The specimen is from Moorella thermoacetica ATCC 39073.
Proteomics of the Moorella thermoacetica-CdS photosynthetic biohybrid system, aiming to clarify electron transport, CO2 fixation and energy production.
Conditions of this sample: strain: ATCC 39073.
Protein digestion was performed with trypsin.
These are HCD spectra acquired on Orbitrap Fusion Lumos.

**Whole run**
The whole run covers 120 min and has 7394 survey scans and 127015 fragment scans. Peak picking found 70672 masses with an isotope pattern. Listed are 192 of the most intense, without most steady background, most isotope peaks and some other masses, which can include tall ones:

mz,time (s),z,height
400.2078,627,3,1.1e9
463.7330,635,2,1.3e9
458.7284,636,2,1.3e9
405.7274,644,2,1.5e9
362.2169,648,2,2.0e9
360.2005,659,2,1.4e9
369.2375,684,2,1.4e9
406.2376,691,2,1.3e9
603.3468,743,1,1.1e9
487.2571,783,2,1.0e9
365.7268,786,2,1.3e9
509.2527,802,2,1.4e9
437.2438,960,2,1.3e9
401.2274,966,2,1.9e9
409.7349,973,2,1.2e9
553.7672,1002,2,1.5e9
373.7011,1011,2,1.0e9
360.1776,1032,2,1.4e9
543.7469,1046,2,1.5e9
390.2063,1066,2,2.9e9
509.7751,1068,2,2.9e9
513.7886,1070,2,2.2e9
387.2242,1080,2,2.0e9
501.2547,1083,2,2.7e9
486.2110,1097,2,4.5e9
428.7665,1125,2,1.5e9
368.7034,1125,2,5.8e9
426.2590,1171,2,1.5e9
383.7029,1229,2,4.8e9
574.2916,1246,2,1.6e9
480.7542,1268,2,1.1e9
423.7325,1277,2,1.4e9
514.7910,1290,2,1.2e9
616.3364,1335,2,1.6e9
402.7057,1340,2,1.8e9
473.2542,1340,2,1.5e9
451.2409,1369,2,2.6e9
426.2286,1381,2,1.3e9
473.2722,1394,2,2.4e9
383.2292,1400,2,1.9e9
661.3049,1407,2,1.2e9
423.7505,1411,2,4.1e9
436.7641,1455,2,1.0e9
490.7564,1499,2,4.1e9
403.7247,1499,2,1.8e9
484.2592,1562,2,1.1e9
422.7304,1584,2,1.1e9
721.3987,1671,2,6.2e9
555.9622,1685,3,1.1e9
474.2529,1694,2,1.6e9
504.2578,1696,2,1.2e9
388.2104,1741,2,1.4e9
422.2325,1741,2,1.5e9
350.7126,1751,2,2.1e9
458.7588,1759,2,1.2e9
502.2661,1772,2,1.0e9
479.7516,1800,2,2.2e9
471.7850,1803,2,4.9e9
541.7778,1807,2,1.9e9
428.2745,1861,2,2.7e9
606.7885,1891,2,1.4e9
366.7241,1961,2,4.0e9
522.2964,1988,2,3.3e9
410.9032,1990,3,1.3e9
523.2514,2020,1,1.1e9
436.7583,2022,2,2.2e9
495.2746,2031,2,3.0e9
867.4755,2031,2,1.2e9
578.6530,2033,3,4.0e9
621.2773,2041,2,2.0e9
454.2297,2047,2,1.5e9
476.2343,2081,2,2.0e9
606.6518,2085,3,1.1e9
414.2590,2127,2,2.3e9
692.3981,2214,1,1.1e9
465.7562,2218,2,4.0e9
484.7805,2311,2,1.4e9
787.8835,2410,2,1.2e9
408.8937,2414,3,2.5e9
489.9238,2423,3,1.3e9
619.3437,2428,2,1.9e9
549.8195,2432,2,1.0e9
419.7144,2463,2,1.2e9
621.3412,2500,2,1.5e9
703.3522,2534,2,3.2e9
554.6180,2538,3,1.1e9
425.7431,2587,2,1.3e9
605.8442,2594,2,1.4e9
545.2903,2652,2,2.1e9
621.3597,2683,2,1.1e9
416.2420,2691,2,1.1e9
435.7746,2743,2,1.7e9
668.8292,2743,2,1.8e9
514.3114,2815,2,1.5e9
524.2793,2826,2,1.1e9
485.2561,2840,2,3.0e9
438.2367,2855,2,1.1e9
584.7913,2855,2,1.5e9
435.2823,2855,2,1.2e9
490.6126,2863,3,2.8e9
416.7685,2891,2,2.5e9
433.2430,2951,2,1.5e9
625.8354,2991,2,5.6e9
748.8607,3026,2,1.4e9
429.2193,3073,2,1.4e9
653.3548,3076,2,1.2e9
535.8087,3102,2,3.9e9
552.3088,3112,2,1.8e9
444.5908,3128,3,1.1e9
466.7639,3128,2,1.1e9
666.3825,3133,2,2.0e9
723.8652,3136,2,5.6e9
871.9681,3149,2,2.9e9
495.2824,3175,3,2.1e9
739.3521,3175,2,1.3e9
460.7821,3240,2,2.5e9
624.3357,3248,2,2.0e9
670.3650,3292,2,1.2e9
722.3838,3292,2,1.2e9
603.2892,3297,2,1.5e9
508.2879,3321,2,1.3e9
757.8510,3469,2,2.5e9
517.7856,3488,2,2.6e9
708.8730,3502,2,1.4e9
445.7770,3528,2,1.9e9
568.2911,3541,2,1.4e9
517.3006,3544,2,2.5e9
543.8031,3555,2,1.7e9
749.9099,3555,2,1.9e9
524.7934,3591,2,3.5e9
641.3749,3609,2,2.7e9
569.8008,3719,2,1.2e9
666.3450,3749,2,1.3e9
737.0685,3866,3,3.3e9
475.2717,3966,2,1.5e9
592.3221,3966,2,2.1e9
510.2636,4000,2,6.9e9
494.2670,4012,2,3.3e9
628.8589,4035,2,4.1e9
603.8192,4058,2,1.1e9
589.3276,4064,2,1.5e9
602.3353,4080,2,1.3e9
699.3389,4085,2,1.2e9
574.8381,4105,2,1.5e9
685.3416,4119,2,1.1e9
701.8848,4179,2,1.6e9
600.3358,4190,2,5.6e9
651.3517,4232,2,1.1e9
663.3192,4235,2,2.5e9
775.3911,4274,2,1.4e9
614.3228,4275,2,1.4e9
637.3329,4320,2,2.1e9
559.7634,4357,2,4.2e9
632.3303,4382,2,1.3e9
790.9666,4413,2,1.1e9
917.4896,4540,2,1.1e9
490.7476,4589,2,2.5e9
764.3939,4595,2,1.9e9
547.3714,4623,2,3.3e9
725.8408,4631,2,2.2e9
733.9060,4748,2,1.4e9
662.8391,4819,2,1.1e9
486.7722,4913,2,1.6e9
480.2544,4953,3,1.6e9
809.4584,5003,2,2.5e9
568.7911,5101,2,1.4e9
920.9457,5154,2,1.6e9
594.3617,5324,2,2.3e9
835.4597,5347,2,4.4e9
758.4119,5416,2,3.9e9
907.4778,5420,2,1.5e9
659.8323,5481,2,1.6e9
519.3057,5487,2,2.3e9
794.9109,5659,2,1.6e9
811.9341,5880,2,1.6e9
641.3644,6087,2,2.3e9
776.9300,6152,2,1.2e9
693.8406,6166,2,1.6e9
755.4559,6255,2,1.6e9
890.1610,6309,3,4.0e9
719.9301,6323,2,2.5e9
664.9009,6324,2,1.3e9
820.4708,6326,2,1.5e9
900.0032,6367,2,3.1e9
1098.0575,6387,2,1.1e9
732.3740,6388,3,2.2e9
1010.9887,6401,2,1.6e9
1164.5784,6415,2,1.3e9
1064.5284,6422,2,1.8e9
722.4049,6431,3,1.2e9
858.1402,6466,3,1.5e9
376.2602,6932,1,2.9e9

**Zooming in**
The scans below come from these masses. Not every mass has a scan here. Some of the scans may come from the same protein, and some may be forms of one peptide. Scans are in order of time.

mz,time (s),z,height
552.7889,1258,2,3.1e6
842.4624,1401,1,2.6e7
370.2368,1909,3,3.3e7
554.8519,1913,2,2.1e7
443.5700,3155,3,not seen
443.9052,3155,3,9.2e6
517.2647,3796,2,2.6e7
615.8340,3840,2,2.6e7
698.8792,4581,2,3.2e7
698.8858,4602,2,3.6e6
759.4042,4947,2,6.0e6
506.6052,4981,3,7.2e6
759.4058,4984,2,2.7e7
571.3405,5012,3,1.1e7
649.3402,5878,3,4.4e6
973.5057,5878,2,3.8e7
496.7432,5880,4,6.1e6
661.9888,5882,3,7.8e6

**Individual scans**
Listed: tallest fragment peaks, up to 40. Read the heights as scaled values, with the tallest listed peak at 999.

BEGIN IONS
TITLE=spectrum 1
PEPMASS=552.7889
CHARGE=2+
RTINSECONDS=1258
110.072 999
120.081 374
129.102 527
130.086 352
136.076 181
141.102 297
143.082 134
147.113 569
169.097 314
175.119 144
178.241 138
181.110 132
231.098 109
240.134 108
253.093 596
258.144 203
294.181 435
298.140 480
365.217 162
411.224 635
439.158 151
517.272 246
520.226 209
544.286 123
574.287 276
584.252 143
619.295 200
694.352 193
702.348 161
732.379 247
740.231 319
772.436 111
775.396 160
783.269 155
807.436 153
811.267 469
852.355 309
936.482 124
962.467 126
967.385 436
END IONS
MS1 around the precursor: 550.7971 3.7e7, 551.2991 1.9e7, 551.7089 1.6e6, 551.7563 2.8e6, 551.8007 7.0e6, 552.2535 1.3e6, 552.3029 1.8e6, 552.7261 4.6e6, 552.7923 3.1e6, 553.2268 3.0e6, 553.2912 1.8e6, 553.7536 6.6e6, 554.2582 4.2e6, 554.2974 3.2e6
Ranking:
1. EAPLYDLQR - strong, 90%
Ion assignments:
immonium Y 136.076
y1 175.119
b3 298.140
b4 411.224
b5 574.287
y5 694.352
y6 807.436

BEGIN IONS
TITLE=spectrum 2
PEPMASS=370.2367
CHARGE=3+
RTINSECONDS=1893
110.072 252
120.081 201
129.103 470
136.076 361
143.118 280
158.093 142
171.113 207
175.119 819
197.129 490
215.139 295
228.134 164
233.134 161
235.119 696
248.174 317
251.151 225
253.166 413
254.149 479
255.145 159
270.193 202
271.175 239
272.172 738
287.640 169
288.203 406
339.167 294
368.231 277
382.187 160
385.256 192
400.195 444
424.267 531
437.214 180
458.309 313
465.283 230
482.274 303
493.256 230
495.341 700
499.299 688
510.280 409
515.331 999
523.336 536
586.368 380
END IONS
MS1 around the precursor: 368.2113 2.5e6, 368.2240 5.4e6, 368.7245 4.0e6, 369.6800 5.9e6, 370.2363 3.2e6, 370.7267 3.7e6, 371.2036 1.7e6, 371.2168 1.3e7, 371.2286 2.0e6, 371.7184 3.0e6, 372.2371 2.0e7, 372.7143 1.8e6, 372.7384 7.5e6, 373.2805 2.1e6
Ranking:
1. LRPGVAGGILR - very strong, 99%
Ion assignments:
y1-NH3 158.093
y1 175.119
internal GVA 228.134
b2-NH3 253.166
internal PGV 254.149
b2 270.193
y2-NH3 271.175
y2 288.203
b4 424.267
y4 458.309
a5 495.341
y5 515.331
b5 523.336
y6 586.368

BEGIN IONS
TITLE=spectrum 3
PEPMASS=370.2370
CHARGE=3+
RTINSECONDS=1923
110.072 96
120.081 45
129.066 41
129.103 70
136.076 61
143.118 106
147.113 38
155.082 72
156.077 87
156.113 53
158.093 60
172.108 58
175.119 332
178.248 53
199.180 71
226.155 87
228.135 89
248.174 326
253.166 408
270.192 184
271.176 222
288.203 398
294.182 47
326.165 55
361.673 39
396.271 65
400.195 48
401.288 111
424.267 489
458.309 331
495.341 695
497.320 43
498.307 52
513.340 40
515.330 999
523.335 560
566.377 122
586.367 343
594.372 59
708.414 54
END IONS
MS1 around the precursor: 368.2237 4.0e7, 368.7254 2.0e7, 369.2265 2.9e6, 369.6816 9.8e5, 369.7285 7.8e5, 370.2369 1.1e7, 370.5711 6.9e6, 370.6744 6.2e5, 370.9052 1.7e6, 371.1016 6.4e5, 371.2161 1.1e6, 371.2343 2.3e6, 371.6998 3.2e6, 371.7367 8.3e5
The same precursor as scan 2 and at about the same time. The peaks in common include scan 2's b2, b4, b5, y1, y2, y4, y5 and y6.
Ranking:
1. LRPGVAGGILR - very strong, 99%
Ion assignments:
internal AG 129.066
internal PG 155.082
y1-NH3 158.093
y1 175.119
internal GVA 228.135
b2-NH3 253.166
b2 270.192
y2-NH3 271.176
y2 288.203
a4 396.271
y3 401.288
b4 424.267
y4 458.309
a5 495.341
y10++ 498.307
y5 515.330
b5 523.335
a6 566.377
y6 586.367
b6 594.372
b8 708.414

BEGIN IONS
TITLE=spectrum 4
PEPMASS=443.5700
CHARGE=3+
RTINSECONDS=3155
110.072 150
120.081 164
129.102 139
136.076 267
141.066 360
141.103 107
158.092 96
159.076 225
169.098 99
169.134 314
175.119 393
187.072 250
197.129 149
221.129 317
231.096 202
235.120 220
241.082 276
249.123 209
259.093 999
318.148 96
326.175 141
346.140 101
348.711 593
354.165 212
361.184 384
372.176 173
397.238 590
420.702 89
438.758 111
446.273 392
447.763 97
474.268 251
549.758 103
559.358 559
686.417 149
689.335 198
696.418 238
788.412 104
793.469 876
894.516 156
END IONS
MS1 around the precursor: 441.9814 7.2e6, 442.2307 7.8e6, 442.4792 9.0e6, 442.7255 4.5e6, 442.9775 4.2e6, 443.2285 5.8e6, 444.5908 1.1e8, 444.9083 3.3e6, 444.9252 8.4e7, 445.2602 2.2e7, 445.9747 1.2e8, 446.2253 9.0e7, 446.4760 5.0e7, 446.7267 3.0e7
Ranking:
1. ADTFTPHLTLGR - very strong, 99%
Ion assignments:
immonium H 110.072
immonium F 120.081
y1-NH3 158.092
a2 159.076
y1 175.119
b2 187.072
internal TF-CO 221.129
internal PH 235.120
internal TF 249.123
y6++ 348.711
y7++ 397.238
y8-H2O++ 438.758
y4 446.273
y8++ 447.763
y5 559.358
y6 696.418
y7 793.469
y8 894.516

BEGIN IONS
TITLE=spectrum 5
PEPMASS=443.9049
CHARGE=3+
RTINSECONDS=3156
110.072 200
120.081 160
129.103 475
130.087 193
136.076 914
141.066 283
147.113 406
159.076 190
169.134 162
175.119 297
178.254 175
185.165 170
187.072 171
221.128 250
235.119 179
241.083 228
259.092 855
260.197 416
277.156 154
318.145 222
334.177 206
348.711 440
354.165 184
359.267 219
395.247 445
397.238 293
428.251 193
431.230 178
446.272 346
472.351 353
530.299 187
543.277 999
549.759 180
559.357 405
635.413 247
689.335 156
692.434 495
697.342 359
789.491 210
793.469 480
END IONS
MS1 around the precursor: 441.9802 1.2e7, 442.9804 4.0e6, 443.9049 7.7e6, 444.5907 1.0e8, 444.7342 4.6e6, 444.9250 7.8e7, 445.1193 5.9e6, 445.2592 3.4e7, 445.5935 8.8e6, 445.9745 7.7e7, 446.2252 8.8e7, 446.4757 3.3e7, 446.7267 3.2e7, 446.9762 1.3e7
Ranking:
1. ADTFTPHLTLGR picked at isotope +1 - very strong, 99%
Ion assignments:
immonium H 110.072
immonium F 120.081
a2 159.076
y1 175.119
b2 187.072
y6++ 348.711
y7++ 397.238
y4 446.272
y5 559.357
y7 793.469

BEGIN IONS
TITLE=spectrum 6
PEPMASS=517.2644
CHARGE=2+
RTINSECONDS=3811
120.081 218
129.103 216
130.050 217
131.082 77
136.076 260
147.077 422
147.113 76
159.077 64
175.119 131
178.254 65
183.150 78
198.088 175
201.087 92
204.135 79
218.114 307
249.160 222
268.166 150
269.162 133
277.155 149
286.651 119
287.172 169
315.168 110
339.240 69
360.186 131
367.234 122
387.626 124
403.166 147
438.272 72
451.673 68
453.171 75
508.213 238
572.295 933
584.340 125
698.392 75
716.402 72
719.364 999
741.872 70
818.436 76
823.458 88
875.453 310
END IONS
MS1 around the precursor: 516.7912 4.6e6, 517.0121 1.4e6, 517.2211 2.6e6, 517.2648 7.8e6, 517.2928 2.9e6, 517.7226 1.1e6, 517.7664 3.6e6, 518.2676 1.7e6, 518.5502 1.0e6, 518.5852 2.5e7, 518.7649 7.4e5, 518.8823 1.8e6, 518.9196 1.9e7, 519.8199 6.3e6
Ranking:
1. GTGVFPNWR - very strong, 99%
Ion assignments:
immonium F 120.081
a2 131.082
b2 159.077
y1 175.119
b3-H2O 198.088
y4++ 286.651
a4 287.172
b4 315.168
y5++ 360.186
y4 572.295
y5 719.364
y6 818.436
y7 875.453

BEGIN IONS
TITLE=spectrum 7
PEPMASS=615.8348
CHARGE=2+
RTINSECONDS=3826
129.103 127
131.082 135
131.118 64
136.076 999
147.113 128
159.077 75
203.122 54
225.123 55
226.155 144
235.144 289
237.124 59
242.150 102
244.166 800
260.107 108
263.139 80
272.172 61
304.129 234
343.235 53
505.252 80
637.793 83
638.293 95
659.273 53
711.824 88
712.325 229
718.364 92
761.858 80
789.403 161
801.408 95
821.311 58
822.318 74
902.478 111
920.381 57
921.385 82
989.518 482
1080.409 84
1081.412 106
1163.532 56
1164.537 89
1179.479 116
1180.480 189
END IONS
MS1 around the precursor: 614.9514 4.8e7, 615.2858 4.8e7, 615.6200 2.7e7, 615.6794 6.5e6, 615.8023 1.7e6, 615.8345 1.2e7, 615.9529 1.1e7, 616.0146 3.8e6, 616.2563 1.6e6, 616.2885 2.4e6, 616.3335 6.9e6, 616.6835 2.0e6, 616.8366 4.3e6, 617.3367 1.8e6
Ranking:
1. LQSLANVSWGR - very strong, 99%
Ion assignments:
b2-NH3 225.123
b2 242.150
y4 505.252
y6 718.364
y7 789.403
y8 902.478
y9 989.518

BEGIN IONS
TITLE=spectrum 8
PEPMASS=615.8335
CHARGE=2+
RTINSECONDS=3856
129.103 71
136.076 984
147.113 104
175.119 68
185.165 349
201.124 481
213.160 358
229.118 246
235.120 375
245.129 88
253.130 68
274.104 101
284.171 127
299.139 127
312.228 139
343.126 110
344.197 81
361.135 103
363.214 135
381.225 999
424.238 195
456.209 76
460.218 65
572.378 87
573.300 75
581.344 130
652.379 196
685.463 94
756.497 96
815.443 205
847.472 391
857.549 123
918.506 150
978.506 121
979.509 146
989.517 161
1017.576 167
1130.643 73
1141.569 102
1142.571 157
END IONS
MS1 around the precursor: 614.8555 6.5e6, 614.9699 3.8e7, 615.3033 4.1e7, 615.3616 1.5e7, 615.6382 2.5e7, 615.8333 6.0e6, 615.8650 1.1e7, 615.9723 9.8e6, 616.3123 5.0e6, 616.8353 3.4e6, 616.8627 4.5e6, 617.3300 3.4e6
Ranking:
1. LQSLANVSWGR - weak, 60%
2. something else - weak, 40%
Ion assignments:
y1 175.119
y9 989.517
Likely co-fragmented peptide: VETGDSIYYYASIPHK/3 at m/z 614.97, with y1 147.113, b2 229.118, y2 284.171, y3 381.225, y5 581.344, y6 652.379, y7 815.443, y8 978.506, y9 1141.569

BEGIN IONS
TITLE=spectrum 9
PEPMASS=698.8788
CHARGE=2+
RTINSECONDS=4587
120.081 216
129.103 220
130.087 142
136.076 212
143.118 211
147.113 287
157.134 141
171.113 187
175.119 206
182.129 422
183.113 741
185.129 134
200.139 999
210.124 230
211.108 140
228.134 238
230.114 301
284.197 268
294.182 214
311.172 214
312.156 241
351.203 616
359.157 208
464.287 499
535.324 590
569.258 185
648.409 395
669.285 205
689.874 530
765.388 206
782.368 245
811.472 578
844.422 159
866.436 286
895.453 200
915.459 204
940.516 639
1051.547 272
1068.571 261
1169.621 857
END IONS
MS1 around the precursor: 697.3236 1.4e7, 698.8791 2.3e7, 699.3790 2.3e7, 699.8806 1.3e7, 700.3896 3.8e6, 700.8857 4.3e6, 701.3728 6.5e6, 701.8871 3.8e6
Ranking:
1. QVTQEYLALGFK - very strong, 99%
Ion assignments:
immonium F 120.081
y1-H2O 129.103
y1-NH3 130.087
immonium Y 136.076
internal LG-CO 143.118
y1 147.113
internal LA-CO 157.134
internal LG 171.113
internal LA 185.129
a2 200.139
b2-H2O 210.124
b2-NH3 211.108
b2 228.134
internal TQ 230.114
y2 294.182
b3-H2O 311.172
b3-NH3 312.156
y3 351.203
internal TQE 359.157
y4 464.287
y5 535.324
b5-NH3 569.258
y6 648.409
prec-H2O++ 689.874
y7 811.472
b7-H2O 844.422
b8-H2O 915.459
y8 940.516
y9-NH3 1051.547
y9 1068.571
y10 1169.621

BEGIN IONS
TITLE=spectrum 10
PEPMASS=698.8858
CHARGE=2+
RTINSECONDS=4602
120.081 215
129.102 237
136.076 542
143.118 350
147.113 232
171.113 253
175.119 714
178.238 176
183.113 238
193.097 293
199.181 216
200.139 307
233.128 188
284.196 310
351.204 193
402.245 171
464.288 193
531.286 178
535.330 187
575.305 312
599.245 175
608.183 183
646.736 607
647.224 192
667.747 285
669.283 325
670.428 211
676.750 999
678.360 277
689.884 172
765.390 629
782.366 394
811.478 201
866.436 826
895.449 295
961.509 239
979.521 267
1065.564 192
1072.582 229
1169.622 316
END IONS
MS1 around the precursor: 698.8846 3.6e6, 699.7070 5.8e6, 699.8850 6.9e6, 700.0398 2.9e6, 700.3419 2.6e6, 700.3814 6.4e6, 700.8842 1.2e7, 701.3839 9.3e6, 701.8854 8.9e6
The same precursor as scan 9 and at about the same time. The peaks in common include scan 9's y1, y3, y4, y5, y7 and y10.
Ranking:
1. QVTQEYLALGFK - moderate, 75%
2. something else - very weak, 25%
Ion assignments:
immonium F 120.081
y1-H2O 129.102
immonium Y 136.076
y1 147.113
a2 200.139
y3 351.204
y4 464.288
y5 535.330
prec-H2O++ 689.884
y7 811.478
y10 1169.622

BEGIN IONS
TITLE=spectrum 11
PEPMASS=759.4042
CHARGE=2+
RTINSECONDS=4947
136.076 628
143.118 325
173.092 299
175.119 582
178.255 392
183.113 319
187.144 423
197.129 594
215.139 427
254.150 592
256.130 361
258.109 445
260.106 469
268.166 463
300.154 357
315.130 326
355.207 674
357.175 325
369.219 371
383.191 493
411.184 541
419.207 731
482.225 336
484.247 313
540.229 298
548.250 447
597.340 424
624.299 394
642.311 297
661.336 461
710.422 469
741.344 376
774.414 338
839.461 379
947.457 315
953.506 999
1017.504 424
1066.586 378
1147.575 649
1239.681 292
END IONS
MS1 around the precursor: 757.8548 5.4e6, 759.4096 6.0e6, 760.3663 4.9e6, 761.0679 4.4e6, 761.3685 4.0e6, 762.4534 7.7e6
Ranking:
1. LTATLNELLEPM[+15.9949]R picked at isotope +1 - strong, 90%
Ion assignments:
y1 175.119
a2 187.144
b2-H2O 197.129
b2 215.139
b3-H2O 268.166
y3-CH4SO 355.207
internal LNE 357.175
y3 419.207
y4 548.250
y5-CH4SO 597.340
y5 661.336
y6-CH4SO 710.422
y6 774.414
y7-CH4SO 839.461
y8-CH4SO 953.506
y8 1017.504
y9-CH4SO 1066.586

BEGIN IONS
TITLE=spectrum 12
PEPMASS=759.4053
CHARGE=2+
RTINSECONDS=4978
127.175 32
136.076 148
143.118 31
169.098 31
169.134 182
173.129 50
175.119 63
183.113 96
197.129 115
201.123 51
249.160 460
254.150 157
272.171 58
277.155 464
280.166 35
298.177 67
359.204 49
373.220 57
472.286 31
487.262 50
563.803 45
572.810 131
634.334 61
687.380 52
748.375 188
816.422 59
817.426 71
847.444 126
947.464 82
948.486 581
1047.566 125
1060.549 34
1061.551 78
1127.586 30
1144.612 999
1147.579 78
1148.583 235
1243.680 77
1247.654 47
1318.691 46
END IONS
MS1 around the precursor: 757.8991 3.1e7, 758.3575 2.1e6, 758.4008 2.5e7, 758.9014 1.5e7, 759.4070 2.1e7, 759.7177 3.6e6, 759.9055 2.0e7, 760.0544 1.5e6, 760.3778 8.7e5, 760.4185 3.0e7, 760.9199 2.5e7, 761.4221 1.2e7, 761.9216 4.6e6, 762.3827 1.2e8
Ranking:
1. VTAVSLMESQLSPR - very strong, 99%
Ion assignments:
a2 173.129
y1 175.119
b2-H2O 183.113
b2 201.123
b3-H2O 254.150
y2 272.171
y3 359.204
y4 472.286
y6 687.380
y7 816.422
y8 947.464
y9 1060.549
y10 1147.579

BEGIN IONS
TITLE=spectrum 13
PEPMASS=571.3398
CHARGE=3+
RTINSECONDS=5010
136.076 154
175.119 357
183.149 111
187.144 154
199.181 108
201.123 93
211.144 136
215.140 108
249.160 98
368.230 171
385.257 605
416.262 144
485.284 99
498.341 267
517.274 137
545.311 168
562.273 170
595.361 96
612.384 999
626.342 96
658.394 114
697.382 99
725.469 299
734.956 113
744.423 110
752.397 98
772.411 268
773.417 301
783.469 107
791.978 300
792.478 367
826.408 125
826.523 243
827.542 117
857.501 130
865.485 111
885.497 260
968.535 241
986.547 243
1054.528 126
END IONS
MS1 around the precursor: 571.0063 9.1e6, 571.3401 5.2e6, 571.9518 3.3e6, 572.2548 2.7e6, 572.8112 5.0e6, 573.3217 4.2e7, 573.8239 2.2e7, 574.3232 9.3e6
Ranking:
1. GANYRPLLTLNLPIR picked at isotope +1 - very strong, 99%
Ion assignments:
immonium Y 136.076
y1 175.119
internal PL-CO 183.149
internal LT-CO 187.144
internal PL 211.144
internal LT 215.140
y3-NH3 368.230
y3 385.257
y4 498.341
b5 562.273
y5-NH3 595.361
y5 612.384
y6 725.469
y12++ 734.956
b7 772.411
b7 M+1 773.417
y13-NH3++ 783.469
y13++ 791.978
y13++ M+1 792.478
y7 826.523
a8 857.501
b8 885.497
b9-H2O 968.535
b9 986.547

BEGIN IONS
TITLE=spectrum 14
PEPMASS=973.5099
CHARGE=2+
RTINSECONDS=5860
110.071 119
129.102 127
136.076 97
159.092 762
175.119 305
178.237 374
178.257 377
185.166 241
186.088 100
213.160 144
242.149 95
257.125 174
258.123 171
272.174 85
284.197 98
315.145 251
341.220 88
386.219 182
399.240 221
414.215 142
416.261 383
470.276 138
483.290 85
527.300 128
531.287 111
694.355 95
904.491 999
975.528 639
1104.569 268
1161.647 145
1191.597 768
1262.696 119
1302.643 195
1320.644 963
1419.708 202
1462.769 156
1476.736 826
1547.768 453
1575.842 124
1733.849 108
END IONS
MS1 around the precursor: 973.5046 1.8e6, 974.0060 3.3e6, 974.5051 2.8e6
Ranking:
1. VIWAGVESEAPLYDLQR - very strong, 99%
Ion assignments:
immonium Y 136.076
immonium W 159.092
y1 175.119
a2 185.166
b2 213.160
internal LQ 242.149
internal WA 258.123
internal WAG 315.145
b3 399.240
internal WAGV 414.215
y3 416.261
b4 470.276
b5 527.300
y4 531.287
y5 694.355
y7 904.491
y8 975.528
y9 1104.569
y10 1191.597
y11-H2O 1302.643
y11 1320.644
y12 1419.708
y13 1476.736
y14 1547.768
y15 1733.849

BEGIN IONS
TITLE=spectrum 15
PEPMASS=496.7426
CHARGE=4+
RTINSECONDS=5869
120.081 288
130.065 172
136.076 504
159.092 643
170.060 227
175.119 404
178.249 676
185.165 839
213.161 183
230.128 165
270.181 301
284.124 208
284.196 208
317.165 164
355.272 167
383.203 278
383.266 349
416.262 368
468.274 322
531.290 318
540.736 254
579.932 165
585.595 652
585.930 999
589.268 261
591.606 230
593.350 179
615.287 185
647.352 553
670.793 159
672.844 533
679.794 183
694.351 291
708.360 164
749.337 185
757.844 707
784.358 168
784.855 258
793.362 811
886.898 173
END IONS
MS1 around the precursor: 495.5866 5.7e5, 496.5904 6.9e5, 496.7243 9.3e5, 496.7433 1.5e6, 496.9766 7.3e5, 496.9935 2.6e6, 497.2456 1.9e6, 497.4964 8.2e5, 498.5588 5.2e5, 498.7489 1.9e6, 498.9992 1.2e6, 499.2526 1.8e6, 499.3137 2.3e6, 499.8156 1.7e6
Against scan 14, the neutral mass is about 37.94 Da heavier. Shared peaks include scan 14's b2, y1, y3, y4 and y5.
Ranking:
1. VIWAGVESEAPLYDLQR with a calcium ion in place of two protons (+37.947 Da); the site is not settled - strong, 90%
Ion assignments:
immonium Y 136.076
immonium W 159.092
y1 175.119
a2 185.165
b2 213.161
y3 416.262
y4 531.290
y11-H2O++ 670.793
y11++ 679.794
y5 694.351
y13-NH3++ 749.337
y13++ 757.844
y14-H2O++ 784.358
y14-NH3++ 784.855
y14++ 793.362

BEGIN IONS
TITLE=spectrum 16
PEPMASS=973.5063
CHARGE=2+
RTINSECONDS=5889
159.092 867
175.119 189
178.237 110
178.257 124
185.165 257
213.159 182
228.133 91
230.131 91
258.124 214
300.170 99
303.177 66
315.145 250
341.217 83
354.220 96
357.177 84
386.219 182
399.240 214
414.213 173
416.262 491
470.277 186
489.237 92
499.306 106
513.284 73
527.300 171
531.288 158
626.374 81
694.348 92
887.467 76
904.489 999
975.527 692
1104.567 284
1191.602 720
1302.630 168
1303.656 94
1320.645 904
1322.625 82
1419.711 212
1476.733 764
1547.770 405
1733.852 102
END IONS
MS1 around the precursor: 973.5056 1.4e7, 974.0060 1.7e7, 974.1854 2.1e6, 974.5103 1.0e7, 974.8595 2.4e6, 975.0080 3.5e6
The same precursor as scan 14 and at about the same time. Shared peaks include scan 14's y8, y9, y10, y11, y12, y13, y14 and y15.
Ranking:
1. VIWAGVESEAPLYDLQR - very strong, 99%
Ion assignments:
immonium W 159.092
y1 175.119
a2 185.165
b2 213.159
internal AGV 228.133
internal WA-CO 230.131
internal WA 258.124
internal IW 300.170
y2 303.177
internal WAG 315.145
internal DLQ 357.177
b3 399.240
internal WAGV 414.213
y3 416.262
b4 470.277
internal PLYD 489.237
a5 499.306
b5 527.300
y4 531.288
y5 694.348
y7-NH3 887.467
y7 904.489
y8 975.527
y9 1104.567
y10 1191.602
y11-H2O 1302.630
y11 1320.645
y12 1419.711
y13 1476.733
y14 1547.770
y15 1733.852

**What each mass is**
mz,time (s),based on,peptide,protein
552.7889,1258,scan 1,EAPLYDLQR,"RNA 2',3'-cyclic phosphodiesterase (Q2RJJ7)"
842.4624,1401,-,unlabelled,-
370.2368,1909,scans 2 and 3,LRPGVAGGILR,"RNA 2',3'-cyclic phosphodiesterase (Q2RJJ7)"
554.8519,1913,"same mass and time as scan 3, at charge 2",LRPGVAGGILR,"RNA 2',3'-cyclic phosphodiesterase (Q2RJJ7)"
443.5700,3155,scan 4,ADTFTPHLTLGR,"RNA 2',3'-cyclic phosphodiesterase (Q2RJJ7)"
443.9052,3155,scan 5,ADTFTPHLTLGR picked at isotope +1,"RNA 2',3'-cyclic phosphodiesterase (Q2RJJ7)"
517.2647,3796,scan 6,GTGVFPNWR,"RNA 2',3'-cyclic phosphodiesterase (Q2RJJ7)"
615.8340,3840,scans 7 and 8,LQSLANVSWGR,"RNA 2',3'-cyclic phosphodiesterase (Q2RJJ7)"
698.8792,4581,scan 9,QVTQEYLALGFK,"RNA 2',3'-cyclic phosphodiesterase (Q2RJJ7)"
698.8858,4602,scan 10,QVTQEYLALGFK (uncertain),"RNA 2',3'-cyclic phosphodiesterase (Q2RJJ7), if the peptide is right"
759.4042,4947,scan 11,LTATLNELLEPM[+15.9949]R picked at isotope +1,trpS
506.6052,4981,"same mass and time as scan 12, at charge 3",VTAVSLMESQLSPR,"RNA 2',3'-cyclic phosphodiesterase (Q2RJJ7)"
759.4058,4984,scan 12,VTAVSLMESQLSPR,"RNA 2',3'-cyclic phosphodiesterase (Q2RJJ7)"
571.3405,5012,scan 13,GANYRPLLTLNLPIR picked at isotope +1,"RNA 2',3'-cyclic phosphodiesterase (Q2RJJ7)"
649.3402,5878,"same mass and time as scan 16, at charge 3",VIWAGVESEAPLYDLQR,"RNA 2',3'-cyclic phosphodiesterase (Q2RJJ7)"
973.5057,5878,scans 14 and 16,VIWAGVESEAPLYDLQR,"RNA 2',3'-cyclic phosphodiesterase (Q2RJJ7)"
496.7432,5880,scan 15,"VIWAGVESEAPLYDLQR and a calcium ion in place of two protons (+37.947 Da), position not fixed by the fragments","RNA 2',3'-cyclic phosphodiesterase (Q2RJJ7)"
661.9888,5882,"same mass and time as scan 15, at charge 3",VIWAGVESEAPLYDLQR + a calcium ion in place of two protons (+37.947 Da) (site open),"RNA 2',3'-cyclic phosphodiesterase (Q2RJJ7)"

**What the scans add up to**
- Scans 1, 2, 3, 4, 5, 6, 7, 9, 12, 13, 14, 15 and 16: 9 peptides of RNA 2',3'-cyclic phosphodiesterase (Moth_1078, Q2RJJ7). These scans cover residues 77-85, 89-140, 143-153 and 156-184 of its 185 residues. Scans 8 and 10 may belong here too.